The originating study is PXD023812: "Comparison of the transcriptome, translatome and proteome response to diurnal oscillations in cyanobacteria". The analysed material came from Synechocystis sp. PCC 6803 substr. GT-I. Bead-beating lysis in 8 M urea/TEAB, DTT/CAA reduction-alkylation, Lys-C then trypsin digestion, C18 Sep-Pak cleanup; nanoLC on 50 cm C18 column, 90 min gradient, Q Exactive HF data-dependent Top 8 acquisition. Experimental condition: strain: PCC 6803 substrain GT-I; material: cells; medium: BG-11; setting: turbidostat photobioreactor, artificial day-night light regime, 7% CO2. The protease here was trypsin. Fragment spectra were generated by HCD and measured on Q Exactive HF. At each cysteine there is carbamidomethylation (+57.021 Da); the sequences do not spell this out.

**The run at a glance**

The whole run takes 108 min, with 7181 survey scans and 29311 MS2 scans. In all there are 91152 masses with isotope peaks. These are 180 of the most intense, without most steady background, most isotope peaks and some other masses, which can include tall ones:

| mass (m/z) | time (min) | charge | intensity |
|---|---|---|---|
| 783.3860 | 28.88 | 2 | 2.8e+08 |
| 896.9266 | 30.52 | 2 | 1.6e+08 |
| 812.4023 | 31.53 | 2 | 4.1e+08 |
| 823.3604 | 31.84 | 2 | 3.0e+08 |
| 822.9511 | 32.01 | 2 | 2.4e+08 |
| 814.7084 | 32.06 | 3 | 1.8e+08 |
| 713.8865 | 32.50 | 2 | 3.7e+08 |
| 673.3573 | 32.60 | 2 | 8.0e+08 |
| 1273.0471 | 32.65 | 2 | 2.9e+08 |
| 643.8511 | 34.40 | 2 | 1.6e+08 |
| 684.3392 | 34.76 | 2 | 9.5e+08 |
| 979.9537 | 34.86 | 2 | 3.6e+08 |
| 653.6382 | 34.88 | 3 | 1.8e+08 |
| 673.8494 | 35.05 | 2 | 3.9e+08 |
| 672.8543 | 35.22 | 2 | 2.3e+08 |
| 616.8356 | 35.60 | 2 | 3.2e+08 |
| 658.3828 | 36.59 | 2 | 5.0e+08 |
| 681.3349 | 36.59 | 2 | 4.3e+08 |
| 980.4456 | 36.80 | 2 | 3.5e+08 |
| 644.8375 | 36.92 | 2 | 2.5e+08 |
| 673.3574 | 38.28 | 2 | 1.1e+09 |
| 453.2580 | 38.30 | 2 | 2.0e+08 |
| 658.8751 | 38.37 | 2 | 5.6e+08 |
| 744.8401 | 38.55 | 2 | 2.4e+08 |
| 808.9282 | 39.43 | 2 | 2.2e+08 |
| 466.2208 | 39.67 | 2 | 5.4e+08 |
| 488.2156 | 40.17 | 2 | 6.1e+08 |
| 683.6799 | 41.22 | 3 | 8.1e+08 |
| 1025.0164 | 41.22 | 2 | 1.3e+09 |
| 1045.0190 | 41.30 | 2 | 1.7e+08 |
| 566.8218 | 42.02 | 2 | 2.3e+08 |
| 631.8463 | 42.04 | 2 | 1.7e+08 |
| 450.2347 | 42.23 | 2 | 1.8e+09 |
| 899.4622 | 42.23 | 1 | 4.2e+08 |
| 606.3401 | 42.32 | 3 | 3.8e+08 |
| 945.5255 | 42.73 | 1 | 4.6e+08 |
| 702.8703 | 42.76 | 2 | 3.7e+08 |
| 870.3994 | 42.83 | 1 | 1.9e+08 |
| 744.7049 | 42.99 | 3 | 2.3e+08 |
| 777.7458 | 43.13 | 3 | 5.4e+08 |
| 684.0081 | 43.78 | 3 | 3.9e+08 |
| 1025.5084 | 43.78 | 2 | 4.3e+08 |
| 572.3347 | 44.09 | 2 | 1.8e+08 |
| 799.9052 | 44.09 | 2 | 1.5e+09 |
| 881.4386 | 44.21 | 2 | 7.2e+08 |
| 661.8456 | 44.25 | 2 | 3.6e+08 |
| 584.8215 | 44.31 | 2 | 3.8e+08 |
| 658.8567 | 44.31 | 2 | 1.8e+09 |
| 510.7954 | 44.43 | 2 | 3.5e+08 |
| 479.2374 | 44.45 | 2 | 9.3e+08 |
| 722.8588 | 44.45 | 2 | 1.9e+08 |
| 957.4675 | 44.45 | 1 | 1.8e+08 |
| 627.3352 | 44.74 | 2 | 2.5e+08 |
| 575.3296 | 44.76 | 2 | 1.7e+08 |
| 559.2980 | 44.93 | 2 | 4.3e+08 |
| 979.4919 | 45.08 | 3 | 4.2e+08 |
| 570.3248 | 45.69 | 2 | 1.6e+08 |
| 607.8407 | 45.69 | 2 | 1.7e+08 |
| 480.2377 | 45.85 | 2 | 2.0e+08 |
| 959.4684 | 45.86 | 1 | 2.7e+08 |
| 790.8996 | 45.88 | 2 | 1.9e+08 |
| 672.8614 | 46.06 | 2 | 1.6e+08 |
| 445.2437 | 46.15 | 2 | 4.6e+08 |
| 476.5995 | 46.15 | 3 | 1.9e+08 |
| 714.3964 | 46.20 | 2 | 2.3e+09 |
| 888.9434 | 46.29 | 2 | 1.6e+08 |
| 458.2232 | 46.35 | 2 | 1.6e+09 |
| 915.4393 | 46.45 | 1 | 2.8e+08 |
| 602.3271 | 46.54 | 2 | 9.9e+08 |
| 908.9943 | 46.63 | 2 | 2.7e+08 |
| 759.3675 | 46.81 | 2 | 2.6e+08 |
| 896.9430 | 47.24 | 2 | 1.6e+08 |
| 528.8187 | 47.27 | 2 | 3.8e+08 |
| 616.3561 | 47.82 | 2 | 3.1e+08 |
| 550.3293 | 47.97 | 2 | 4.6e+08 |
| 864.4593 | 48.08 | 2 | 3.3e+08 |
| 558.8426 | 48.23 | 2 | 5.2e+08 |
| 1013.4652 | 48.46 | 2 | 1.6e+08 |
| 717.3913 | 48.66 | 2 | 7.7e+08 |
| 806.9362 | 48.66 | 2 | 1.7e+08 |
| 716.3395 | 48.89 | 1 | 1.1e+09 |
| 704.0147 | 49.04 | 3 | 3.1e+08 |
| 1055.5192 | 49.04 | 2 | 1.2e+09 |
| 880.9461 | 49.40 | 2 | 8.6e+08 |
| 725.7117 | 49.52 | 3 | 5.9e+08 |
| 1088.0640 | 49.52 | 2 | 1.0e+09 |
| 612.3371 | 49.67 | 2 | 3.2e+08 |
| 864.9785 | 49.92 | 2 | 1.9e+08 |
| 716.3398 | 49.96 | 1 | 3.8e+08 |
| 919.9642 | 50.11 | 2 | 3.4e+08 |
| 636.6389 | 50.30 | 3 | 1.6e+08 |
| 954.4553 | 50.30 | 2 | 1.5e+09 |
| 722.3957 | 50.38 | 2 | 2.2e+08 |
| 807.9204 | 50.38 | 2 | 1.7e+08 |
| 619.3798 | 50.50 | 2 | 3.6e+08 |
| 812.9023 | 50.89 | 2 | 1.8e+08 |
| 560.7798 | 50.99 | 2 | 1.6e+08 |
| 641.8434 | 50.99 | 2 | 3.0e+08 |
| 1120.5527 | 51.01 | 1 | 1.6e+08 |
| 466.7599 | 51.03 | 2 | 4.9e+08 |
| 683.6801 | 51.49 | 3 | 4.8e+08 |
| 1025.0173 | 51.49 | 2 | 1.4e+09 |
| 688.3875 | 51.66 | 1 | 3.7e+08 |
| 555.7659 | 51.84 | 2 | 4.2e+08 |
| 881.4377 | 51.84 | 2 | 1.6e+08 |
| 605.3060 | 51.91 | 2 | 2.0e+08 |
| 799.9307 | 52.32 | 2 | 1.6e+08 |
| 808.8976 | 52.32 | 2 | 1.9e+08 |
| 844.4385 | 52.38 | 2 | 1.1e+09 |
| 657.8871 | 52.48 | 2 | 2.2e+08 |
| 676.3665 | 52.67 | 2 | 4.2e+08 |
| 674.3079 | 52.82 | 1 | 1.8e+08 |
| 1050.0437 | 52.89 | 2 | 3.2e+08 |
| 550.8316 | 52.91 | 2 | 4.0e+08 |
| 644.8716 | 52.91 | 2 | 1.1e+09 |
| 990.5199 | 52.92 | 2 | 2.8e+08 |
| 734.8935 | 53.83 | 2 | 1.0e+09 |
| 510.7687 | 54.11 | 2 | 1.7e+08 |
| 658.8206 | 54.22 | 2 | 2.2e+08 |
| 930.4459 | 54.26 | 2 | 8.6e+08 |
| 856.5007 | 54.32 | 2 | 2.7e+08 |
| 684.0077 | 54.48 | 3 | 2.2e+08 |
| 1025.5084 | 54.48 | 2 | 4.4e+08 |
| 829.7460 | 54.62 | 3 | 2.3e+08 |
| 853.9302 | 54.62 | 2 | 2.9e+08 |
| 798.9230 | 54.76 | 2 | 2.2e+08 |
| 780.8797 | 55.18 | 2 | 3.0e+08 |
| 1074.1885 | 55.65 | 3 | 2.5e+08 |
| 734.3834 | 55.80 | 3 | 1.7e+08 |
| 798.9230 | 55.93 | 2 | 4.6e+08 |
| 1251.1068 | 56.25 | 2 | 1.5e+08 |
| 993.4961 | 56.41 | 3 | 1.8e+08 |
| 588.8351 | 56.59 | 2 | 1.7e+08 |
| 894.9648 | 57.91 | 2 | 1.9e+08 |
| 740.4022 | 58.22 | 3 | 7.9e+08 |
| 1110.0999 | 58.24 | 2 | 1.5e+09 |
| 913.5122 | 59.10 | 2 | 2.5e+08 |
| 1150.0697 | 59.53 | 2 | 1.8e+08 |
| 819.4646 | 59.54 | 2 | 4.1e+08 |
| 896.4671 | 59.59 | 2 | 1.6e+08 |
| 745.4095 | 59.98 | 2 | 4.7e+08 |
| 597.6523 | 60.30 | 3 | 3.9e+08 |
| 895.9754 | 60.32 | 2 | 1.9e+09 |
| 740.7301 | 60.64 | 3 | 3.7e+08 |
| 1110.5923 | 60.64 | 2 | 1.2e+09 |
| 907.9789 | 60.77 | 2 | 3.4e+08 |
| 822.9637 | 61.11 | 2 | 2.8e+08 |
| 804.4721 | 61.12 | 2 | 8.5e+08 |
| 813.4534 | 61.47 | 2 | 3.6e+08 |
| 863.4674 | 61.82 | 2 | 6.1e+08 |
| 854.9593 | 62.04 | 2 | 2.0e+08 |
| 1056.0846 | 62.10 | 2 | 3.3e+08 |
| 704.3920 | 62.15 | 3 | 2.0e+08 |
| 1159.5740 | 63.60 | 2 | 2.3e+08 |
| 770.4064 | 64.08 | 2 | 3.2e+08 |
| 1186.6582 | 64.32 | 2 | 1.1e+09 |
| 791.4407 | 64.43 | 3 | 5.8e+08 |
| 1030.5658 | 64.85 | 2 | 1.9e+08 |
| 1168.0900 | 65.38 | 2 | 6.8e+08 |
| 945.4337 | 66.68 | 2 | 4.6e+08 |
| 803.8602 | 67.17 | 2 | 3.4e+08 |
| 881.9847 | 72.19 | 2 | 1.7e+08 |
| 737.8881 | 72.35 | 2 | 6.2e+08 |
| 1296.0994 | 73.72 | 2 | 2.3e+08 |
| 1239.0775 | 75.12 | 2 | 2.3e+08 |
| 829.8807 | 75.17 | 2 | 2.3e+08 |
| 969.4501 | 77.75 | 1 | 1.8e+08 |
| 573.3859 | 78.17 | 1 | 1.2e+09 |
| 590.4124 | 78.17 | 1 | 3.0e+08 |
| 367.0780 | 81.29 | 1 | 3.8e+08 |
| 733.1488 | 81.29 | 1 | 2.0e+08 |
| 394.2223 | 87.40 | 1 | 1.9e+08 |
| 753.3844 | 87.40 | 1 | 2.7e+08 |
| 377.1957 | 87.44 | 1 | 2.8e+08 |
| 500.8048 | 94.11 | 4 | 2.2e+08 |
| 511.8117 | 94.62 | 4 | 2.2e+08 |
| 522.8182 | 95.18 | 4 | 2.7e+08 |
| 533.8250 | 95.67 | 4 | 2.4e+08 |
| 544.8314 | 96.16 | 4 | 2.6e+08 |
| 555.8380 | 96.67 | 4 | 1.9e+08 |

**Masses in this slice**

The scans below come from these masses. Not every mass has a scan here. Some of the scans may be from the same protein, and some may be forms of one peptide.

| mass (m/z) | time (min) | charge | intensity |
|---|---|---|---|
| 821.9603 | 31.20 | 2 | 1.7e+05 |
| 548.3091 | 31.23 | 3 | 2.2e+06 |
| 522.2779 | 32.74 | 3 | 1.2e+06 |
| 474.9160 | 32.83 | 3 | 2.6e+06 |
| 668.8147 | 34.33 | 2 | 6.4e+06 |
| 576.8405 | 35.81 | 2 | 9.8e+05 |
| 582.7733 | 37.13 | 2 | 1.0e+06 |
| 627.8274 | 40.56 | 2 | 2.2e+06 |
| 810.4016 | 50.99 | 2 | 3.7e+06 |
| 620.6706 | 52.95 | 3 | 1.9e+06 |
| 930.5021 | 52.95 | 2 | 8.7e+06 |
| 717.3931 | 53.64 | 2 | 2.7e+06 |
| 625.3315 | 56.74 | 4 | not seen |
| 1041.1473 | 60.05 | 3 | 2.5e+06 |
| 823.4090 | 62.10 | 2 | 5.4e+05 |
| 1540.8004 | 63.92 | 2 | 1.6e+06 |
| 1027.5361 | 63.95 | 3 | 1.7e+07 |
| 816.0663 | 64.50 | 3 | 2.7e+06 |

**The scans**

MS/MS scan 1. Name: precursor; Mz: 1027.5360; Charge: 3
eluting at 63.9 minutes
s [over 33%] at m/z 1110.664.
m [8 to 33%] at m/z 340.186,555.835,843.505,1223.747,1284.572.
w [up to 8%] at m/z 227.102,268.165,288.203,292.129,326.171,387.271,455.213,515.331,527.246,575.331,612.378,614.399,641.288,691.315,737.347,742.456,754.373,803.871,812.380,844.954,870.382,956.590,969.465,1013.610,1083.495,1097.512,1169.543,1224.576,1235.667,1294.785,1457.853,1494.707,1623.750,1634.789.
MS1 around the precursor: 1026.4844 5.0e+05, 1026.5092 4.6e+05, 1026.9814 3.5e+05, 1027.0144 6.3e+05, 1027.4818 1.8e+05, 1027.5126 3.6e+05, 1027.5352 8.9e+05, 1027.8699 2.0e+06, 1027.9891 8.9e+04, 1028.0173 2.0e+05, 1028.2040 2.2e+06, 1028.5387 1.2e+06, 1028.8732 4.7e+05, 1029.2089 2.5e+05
Possible sequences:
1. NSPEVNINTAEDPIEYALPGITQVQVIR (0.99)
Source protein: General secretion pathway protein E (gspE, Q55155)
Fragment annotation: {"288.203": "y2", "387.271": "y3", "515.331": "y4", "614.399": "y5", "742.456": "y6", "843.505": "y7", "956.590": "y8", "1013.610": "y9", "1110.664": "y10", "555.835": "y10 2+", "1223.747": "y11", "612.378": "y11 2+", "1294.785": "y12", "1457.853": "y13", "527.246": "b5", "641.288": "b6", "754.373": "b7", "969.465": "b9", "1169.543": "b11", "1284.572": "b12", "1494.707": "b14", "1623.750": "b15", "737.347": "b7-NH3", "227.102": "PE internal", "268.165": "LPG internal", "326.171": "PEV internal", "340.186": "PIE internal", "455.213": "EDPI internal"}

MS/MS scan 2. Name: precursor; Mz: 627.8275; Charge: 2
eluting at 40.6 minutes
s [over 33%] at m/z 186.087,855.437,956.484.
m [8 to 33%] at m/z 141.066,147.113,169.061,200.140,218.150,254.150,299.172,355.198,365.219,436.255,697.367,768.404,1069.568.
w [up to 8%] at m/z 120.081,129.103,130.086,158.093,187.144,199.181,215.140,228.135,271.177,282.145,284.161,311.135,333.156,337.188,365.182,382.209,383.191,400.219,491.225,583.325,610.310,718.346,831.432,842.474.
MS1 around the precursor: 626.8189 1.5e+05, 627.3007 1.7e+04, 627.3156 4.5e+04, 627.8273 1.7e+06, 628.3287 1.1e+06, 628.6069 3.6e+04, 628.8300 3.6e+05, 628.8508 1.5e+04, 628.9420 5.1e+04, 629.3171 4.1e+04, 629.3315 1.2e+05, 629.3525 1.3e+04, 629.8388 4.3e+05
Possible sequences:
1. ANLTSANFAFAK (0.99)
Source protein: Slr0967 protein (slr0967, P72857)
Fragment annotation: {"147.113": "y1", "218.150": "y2", "365.219": "y3", "436.255": "y4", "583.325": "y5", "697.367": "y6", "768.404": "y7", "855.437": "y8", "956.484": "y9", "1069.568": "y10", "186.087": "b2", "299.172": "b3", "400.219": "b4", "129.103": "y1-H2O", "130.086": "y1-NH3", "200.140": "y2-H2O", "169.061": "b2-NH3", "282.145": "b3-NH3", "382.209": "b4-H2O", "383.191": "b4-NH3", "158.093": "a2", "271.177": "a3", "187.144": "LT-CO internal", "215.140": "LT internal", "228.135": "NL internal", "333.156": "ANF internal", "120.081": "immonium F"}

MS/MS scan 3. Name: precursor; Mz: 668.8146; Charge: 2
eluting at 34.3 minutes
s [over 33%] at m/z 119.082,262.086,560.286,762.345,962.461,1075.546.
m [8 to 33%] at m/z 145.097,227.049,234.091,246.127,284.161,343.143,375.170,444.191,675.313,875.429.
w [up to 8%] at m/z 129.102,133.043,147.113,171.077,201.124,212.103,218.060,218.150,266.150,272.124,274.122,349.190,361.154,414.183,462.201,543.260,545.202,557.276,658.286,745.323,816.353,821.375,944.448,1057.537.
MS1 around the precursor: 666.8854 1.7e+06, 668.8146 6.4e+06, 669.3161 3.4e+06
Possible sequences:
1. TCLSLSDPNMAK (0.99)
Source protein: Uncharacterized sugar kinase slr0537 (slr0537, Q55480)
Fragment annotation: {"147.113": "y1", "218.150": "y2", "349.190": "y3", "560.286": "y5", "675.313": "y6", "762.345": "y7", "875.429": "y8", "962.461": "y9", "1075.546": "y10", "262.086": "b2", "375.170": "b3", "462.201": "b4", "129.102": "y1-H2O", "201.124": "y2-NH3", "543.260": "y5-NH3", "658.286": "y6-NH3", "745.323": "y7-NH3", "944.448": "y9-H2O", "1057.537": "y10-H2O", "444.191": "b4-H2O", "557.276": "b5-H2O", "234.091": "a2", "212.103": "PN internal", "246.127": "CL-CO internal", "274.122": "CL internal", "343.143": "PNM internal", "361.154": "CLS internal", "414.183": "PNMA internal", "133.043": "immonium C(cam)"}

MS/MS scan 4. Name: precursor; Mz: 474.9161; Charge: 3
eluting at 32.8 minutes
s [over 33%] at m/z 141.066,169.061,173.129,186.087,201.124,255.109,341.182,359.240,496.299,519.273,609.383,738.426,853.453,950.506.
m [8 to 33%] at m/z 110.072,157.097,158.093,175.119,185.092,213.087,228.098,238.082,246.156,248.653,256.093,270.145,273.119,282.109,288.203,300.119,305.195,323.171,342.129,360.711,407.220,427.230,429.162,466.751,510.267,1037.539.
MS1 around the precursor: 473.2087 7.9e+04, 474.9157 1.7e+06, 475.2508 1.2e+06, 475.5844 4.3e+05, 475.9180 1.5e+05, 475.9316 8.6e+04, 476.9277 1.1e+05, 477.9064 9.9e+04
Possible sequences:
1. ANSLSPDEIHLAR (0.99)
Source protein: General secretion pathway protein E (gspE, Q55155)
Fragment annotation: {"175.119": "y1", "246.156": "y2", "359.240": "y3", "496.299": "y4", "248.653": "y4 2+", "609.383": "y5", "305.195": "y5 2+", "738.426": "y6", "853.453": "y7", "427.230": "y7 2+", "950.506": "y8", "1037.539": "y9", "519.273": "y9 2+", "186.087": "b2", "273.119": "b3", "360.711": "y6-H2O 2+", "466.751": "y8-H2O 2+", "510.267": "y9-H2O 2+", "169.061": "b2-NH3", "255.109": "b3-H2O", "256.093": "b3-NH3", "158.093": "a2", "157.097": "SP-CO internal", "173.129": "SL-CO internal", "185.092": "SP internal", "201.124": "SL internal", "213.087": "PD internal", "282.109": "SPD-H2O internal", "300.119": "SPD internal", "342.129": "PDE internal", "429.162": "SPDE internal", "110.072": "immonium H"}

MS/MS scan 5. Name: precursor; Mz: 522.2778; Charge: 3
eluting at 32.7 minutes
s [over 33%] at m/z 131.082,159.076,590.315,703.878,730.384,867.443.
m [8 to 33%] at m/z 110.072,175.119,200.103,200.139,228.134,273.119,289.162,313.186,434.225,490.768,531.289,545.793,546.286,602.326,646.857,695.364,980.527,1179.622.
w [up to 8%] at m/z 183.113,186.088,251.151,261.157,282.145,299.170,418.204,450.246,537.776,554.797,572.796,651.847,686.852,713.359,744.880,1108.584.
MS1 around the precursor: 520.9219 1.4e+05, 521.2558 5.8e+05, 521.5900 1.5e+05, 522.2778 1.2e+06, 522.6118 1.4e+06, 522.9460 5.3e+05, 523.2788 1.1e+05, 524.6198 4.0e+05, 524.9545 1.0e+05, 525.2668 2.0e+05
Possible sequences:
1. SANLAQLHQALENR (0.99)
Source protein: Ycf23 protein (ycf23, P73066)
Fragment annotation: {"175.119": "y1", "289.162": "y2", "418.204": "y3", "531.289": "y4", "602.326": "y5", "730.384": "y6", "867.443": "y7", "434.225": "y7 2+", "980.527": "y8", "490.768": "y8 2+", "1108.584": "y9", "554.797": "y9 2+", "1179.622": "y10", "590.315": "y10 2+", "646.857": "y11 2+", "703.878": "y12 2+", "159.076": "b2", "273.119": "b3", "713.359": "y6-NH3", "545.793": "y9-H2O 2+", "546.286": "y9-NH3 2+", "695.364": "y12-NH3 2+", "686.852": "b13-H2O 2+", "131.082": "a2", "186.088": "AN internal", "200.103": "AQ internal", "200.139": "NL-CO internal", "228.134": "NL internal", "251.151": "LH internal", "299.170": "ANL internal", "313.186": "LAQ internal", "450.246": "AQLH internal", "110.072": "immonium H"}

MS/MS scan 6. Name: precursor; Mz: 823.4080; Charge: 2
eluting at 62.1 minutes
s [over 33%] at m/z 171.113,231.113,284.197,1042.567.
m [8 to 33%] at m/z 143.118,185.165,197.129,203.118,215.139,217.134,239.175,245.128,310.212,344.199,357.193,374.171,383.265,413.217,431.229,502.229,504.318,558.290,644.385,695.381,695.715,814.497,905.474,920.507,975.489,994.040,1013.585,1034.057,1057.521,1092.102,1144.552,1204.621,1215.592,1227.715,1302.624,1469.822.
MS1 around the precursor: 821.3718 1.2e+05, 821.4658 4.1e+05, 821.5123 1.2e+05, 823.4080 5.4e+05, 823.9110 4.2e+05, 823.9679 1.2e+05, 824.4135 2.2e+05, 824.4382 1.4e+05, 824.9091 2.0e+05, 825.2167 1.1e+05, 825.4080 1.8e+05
Possible sequences:
1. (+26)-FGLSASGDEVVTFYK (0.40)
Source protein: General secretion pathway protein E (gspE, Q55155), if the peptide is right
Fragment annotation: {"558.290": "y4", "1057.521": "y9", "1144.552": "y10", "1215.592": "y11", "1302.624": "y12", "231.113": "b2", "344.199": "b3", "431.229": "b4", "413.217": "b4-H2O", "203.118": "a2"}

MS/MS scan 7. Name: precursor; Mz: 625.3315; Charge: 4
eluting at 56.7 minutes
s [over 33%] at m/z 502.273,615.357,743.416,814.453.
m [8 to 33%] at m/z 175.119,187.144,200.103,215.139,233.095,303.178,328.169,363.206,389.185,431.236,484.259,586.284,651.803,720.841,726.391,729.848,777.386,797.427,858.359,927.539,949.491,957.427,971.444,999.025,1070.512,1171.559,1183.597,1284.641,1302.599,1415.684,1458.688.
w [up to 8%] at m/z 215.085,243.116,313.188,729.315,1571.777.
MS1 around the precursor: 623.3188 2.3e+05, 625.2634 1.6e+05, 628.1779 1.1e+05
Possible sequences:
1. GVMTLVEEARENELIAQLAQQR (0.99)
Source protein: Uncharacterized sugar kinase slr0537 (slr0537, Q55480)
Fragment annotation: {"175.119": "y1", "303.178": "y2", "431.236": "y3", "615.357": "y5", "743.416": "y6", "814.453": "y7", "927.539": "y8", "949.491": "y16 2+", "389.185": "b4", "502.273": "b5", "1458.688": "b13", "729.848": "b13 2+", "1571.777": "b14", "999.025": "b18 2+", "726.391": "y6-NH3", "797.427": "y7-NH3", "484.259": "b5-H2O", "720.841": "b13-H2O 2+", "777.386": "b14-H2O 2+", "187.144": "TL-CO internal", "200.103": "AQ internal", "215.085": "MT-H2O internal", "215.139": "TL internal", "233.095": "MT internal", "313.188": "IAQ internal"}

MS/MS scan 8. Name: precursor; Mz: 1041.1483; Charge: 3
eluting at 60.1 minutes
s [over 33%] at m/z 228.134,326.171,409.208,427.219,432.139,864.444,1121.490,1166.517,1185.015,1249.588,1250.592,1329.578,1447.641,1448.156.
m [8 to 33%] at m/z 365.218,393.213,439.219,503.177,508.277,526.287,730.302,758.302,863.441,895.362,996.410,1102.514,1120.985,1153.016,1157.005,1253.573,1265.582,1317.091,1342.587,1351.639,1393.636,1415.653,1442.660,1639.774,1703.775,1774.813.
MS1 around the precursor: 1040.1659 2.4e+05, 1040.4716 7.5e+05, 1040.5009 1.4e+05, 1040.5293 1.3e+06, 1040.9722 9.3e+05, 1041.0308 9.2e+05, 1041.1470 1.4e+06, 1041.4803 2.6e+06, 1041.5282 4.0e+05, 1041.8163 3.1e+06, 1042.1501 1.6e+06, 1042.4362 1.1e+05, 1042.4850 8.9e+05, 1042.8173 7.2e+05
Possible sequences:
1. VQPIDTVGAGDMYAGGFLYGLTHGM(ox)DYEK (0.90)
Source protein: Uncharacterized sugar kinase slr0537 (slr0537, Q55480)
Fragment annotation: {"439.219": "y3", "758.302": "y6", "895.362": "y7", "996.410": "y8", "1166.517": "y10", "1329.578": "y11", "1442.660": "y12", "1703.775": "y15", "1774.813": "y16", "1120.985": "y20 2+", "1185.015": "y22 2+", "1342.587": "y25 2+", "228.134": "b2", "1102.514": "y10-CH4SO", "1265.582": "y11-CH4SO", "1639.774": "y15-CH4SO", "1153.016": "y22-CH4SO 2+", "864.444": "b9-NH3", "326.171": "PID internal", "427.219": "PIDT internal", "526.287": "PIDTV internal", "1121.490": "y20 2+ isotope"}

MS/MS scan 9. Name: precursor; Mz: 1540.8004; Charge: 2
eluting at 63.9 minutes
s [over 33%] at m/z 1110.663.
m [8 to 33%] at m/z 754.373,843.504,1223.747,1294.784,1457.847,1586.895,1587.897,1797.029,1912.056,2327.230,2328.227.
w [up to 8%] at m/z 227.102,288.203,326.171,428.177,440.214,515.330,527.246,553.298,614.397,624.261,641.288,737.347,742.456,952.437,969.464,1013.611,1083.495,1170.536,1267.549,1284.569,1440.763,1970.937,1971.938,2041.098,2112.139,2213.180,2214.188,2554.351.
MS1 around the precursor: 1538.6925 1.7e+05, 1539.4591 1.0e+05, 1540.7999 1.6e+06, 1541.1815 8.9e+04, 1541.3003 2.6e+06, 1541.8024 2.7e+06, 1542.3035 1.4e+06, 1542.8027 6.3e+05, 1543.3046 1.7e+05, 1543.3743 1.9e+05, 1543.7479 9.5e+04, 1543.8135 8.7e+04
Same neutral mass as scan 1, at another charge and at about the same time. The peaks in common include that scan's y5, y6, y7, y9, y10, y11, y12 and y13.
Possible sequences:
1. NSPEVNINTAEDPIEYALPGITQVQVIR (0.99)
Source protein: General secretion pathway protein E (gspE, Q55155)
Fragment annotation: {"288.203": "y2", "515.330": "y4", "614.397": "y5", "742.456": "y6", "843.504": "y7", "1013.611": "y9", "1110.663": "y10", "1223.747": "y11", "1294.784": "y12", "1457.847": "y13", "1586.895": "y14", "1797.029": "y16", "1912.056": "y17", "2041.098": "y18", "2112.139": "y19", "2213.180": "y20", "2327.230": "y21", "2554.351": "y23", "428.177": "b4", "527.246": "b5", "641.288": "b6", "754.373": "b7", "969.464": "b9", "1284.569": "b12", "1970.937": "b18", "624.261": "b6-NH3", "737.347": "b7-NH3", "952.437": "b9-NH3", "1267.549": "b12-NH3", "227.102": "PE internal", "326.171": "PEV internal", "440.214": "PEVN internal", "553.298": "PEVNI internal", "1587.897": "y14 isotope", "1971.938": "b18 isotope", "2214.188": "y20 isotope", "2328.227": "y21 isotope"}

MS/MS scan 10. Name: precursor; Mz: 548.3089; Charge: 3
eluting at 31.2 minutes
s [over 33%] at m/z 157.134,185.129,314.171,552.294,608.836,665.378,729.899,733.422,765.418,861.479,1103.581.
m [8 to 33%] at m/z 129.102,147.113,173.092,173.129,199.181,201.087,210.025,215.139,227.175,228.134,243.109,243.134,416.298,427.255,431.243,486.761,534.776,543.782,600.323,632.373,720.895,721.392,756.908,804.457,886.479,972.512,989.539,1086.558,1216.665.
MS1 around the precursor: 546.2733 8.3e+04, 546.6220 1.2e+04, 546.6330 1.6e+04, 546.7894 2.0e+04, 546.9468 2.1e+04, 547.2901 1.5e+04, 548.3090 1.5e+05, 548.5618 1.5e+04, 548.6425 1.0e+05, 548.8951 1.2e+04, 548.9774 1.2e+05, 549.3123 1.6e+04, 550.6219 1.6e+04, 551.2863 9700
Possible sequences:
1. IAELINQGATTDRIK (0.99)
Source protein: General secretion pathway protein E (gspE, Q55155)
Fragment annotation: {"147.113": "y1", "416.298": "y3", "632.373": "y5", "733.422": "y6", "804.457": "y7", "861.479": "y8", "431.243": "y8 2+", "989.539": "y9", "1103.581": "y10", "552.294": "y10 2+", "1216.665": "y11", "608.836": "y11 2+", "665.378": "y12 2+", "729.899": "y13 2+", "765.418": "y14 2+", "185.129": "b2", "314.171": "b3", "427.255": "b4", "129.102": "y1-H2O", "972.512": "y9-NH3", "486.761": "y9-NH3 2+", "1086.558": "y10-NH3", "543.782": "y10-NH3 2+", "600.323": "y11-NH3 2+", "720.895": "y13-H2O 2+", "721.392": "y13-NH3 2+", "756.908": "y14-NH3 2+", "157.134": "a2", "173.092": "AT internal", "199.181": "LI-CO internal", "201.087": "AE internal", "215.139": "EL-CO internal", "227.175": "LI internal", "228.134": "IN internal", "243.109": "NQ internal", "243.134": "EL internal"}

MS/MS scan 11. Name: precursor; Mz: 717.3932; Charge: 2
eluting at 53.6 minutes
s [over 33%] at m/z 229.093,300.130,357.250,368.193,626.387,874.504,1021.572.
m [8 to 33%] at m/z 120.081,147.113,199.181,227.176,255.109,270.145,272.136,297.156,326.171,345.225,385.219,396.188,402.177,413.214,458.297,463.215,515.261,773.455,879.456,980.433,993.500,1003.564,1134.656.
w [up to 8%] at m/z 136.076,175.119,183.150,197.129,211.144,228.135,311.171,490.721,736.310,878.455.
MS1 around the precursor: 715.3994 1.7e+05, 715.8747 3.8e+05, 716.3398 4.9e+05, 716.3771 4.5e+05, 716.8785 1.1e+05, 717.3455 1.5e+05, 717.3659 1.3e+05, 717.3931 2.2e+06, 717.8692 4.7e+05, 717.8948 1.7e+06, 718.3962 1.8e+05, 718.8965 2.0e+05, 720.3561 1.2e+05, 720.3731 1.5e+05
Possible sequences:
1. GGNALFTFPATPIK (0.99)
Source protein: Slr0876 protein (slr0876, P73556)
Fragment annotation: {"147.113": "y1", "357.250": "y3", "458.297": "y4", "626.387": "y6", "773.455": "y7", "874.504": "y8", "1021.572": "y9", "1134.656": "y10", "229.093": "b3", "300.130": "b4", "413.214": "b5", "1003.564": "y9-H2O", "396.188": "b5-NH3", "272.136": "a4", "385.219": "a5", "183.150": "PI-CO internal", "211.144": "PI internal", "270.145": "PAT internal", "120.081": "immonium F"}

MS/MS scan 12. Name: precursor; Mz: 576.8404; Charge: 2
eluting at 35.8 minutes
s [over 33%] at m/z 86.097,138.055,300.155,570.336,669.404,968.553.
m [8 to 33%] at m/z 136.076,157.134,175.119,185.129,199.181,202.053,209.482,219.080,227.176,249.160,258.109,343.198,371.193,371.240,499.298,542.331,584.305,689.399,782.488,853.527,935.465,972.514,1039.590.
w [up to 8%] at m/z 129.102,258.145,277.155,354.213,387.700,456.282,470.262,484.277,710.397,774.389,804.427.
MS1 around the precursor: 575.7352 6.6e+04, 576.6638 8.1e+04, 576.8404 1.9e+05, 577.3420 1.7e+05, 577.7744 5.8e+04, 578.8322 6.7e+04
Possible sequences:
1. LADALVAQPVR (0.99)
Source protein: Ycf23 protein (ycf23, P73066)
Fragment annotation: {"175.119": "y1", "371.240": "y3", "499.298": "y4", "570.336": "y5", "669.404": "y6", "782.488": "y7", "853.527": "y8", "968.553": "y9", "1039.590": "y10", "185.129": "b2", "300.155": "b3", "371.193": "b4", "484.277": "b5", "354.213": "y3-NH3", "277.155": "y5-NH3 2+", "157.134": "a2", "343.198": "a4", "456.282": "a5", "258.109": "ADA internal", "86.097": "immonium L/I"}

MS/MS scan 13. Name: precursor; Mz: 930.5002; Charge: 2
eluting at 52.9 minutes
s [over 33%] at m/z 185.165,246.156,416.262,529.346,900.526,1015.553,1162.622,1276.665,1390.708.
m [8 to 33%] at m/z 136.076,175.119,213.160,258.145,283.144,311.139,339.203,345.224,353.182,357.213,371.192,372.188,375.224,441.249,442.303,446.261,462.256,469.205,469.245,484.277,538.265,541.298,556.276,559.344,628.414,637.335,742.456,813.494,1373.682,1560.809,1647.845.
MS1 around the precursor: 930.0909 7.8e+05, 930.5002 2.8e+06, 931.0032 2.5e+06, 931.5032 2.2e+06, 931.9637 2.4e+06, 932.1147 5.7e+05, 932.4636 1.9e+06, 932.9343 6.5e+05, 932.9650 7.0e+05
Possible sequences:
1. VISGLNNFDSANVLAVAR (0.99)
Source protein: Ycf23 protein (ycf23, P73066)
Fragment annotation: {"175.119": "y1", "246.156": "y2", "345.224": "y3", "416.262": "y4", "529.346": "y5", "628.414": "y6", "742.456": "y7", "813.494": "y8", "900.526": "y9", "1015.553": "y10", "1162.622": "y11", "1276.665": "y12", "1390.708": "y13", "1560.809": "y15", "1647.845": "y16", "213.160": "b2", "357.213": "b4", "1373.682": "y13-NH3", "339.203": "b4-H2O", "185.165": "a2", "258.145": "ISG internal", "372.188": "SGLN internal"}

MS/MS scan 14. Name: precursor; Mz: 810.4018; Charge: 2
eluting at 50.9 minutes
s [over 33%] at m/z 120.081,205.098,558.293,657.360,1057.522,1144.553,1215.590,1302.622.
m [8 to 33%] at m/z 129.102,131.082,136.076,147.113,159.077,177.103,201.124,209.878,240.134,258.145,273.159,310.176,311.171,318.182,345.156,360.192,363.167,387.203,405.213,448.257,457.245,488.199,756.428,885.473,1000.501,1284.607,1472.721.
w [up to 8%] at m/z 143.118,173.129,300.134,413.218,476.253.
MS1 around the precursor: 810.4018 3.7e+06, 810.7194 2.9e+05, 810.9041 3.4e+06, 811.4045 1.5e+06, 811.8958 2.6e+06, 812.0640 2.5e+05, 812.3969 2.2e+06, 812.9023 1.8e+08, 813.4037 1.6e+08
Possible sequences:
1. FGLSASGDEVVTFYK (0.99)
Source protein: General secretion pathway protein E (gspE, Q55155)
Fragment annotation: {"147.113": "y1", "310.176": "y2", "457.245": "y3", "558.293": "y4", "657.360": "y5", "756.428": "y6", "885.473": "y7", "1000.501": "y8", "1057.522": "y9", "1144.553": "y10", "1215.590": "y11", "1302.622": "y12", "1472.721": "y14", "205.098": "b2", "318.182": "b3", "405.213": "b4", "476.253": "b5", "129.102": "y1-H2O", "1284.607": "y12-H2O", "387.203": "b4-H2O", "177.103": "a2", "448.257": "a5", "131.082": "SA-CO internal", "159.077": "SA internal", "173.129": "LS-CO internal", "201.124": "LS internal", "240.134": "GLS-H2O internal", "258.145": "GLS internal", "120.081": "immonium F", "136.076": "immonium Y"}

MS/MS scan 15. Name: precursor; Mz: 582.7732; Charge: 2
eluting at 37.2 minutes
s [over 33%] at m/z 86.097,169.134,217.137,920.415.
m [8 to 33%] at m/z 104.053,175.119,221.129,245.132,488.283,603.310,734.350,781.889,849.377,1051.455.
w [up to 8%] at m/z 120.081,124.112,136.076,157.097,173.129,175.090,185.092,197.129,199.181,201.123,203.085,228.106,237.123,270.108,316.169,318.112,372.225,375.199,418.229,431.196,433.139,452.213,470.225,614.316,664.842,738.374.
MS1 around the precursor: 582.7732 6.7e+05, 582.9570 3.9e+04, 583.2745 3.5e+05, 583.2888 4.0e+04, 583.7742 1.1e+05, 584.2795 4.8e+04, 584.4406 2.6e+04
Possible sequences:
1. IMADMDIAER (0.99)
Source protein: General secretion pathway protein E (gspE, Q55155)
Fragment annotation: {"175.119": "y1", "375.199": "y3", "488.283": "y4", "603.310": "y5", "734.350": "y6", "849.377": "y7", "920.415": "y8", "1051.455": "y9", "245.132": "b2", "316.169": "b3", "431.196": "b4", "217.137": "a2", "175.090": "MA-CO internal", "203.085": "MA internal", "318.112": "MAD internal", "433.139": "ADMD internal", "86.097": "immonium L/I", "104.053": "immonium M"}

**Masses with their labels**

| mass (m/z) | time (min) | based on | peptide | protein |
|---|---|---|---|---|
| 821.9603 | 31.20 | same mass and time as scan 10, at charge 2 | IAELINQGATTDRIK | gspE |
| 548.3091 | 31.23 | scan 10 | IAELINQGATTDRIK | gspE |
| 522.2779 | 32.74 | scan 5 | SANLAQLHQALENR | ycf23 |
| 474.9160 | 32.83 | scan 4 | ANSLSPDEIHLAR | gspE |
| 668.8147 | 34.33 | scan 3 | TCLSLSDPNMAK | slr0537 |
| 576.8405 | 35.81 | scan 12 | LADALVAQPVR | ycf23 |
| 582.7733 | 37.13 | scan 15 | IMADMDIAER | gspE |
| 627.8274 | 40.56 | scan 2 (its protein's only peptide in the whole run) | ANLTSANFAFAK | Slr0967 protein (P72857) (rests on one peptide) |
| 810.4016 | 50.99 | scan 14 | FGLSASGDEVVTFYK | gspE |
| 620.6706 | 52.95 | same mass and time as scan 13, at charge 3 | VISGLNNFDSANVLAVAR | ycf23 |
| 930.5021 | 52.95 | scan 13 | VISGLNNFDSANVLAVAR | ycf23 |
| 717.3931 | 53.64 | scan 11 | GGNALFTFPATPIK | Slr0876 protein (P73556) |
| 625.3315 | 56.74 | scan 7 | GVMTLVEEARENELIAQLAQQR | slr0537 |
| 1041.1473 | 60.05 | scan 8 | VQPIDTVGAGDMYAGGFLYGLTHGM(ox)DYEK | slr0537 |
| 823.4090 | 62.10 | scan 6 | (+26)-FGLSASGDEVVTFYK (only a guess) | gspE, if the peptide is right |
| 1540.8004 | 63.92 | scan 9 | NSPEVNINTAEDPIEYALPGITQVQVIR | gspE |
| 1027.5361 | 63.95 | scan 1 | NSPEVNINTAEDPIEYALPGITQVQVIR | gspE |
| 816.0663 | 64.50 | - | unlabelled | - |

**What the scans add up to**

- Scans 1, 4, 9, 10, 14 and 15: 5 peptides of General secretion pathway protein E (gspE, Q55155). These scans cover residues 292-301, 393-420, 525-552 and 582-596 of its 672 residues. Scan 6 may belong here too.
- Scans 3, 7 and 8: 3 peptides of Uncharacterized sugar kinase slr0537 (slr0537, Q55480). These scans cover residues 34-55, 187-198 and 270-298 of its 333 residues.
- Scans 5, 12 and 13: 3 peptides of Ycf23 protein (ycf23, P73066). These scans cover residues 2-15, 20-37 and 236-246 of its 248 residues.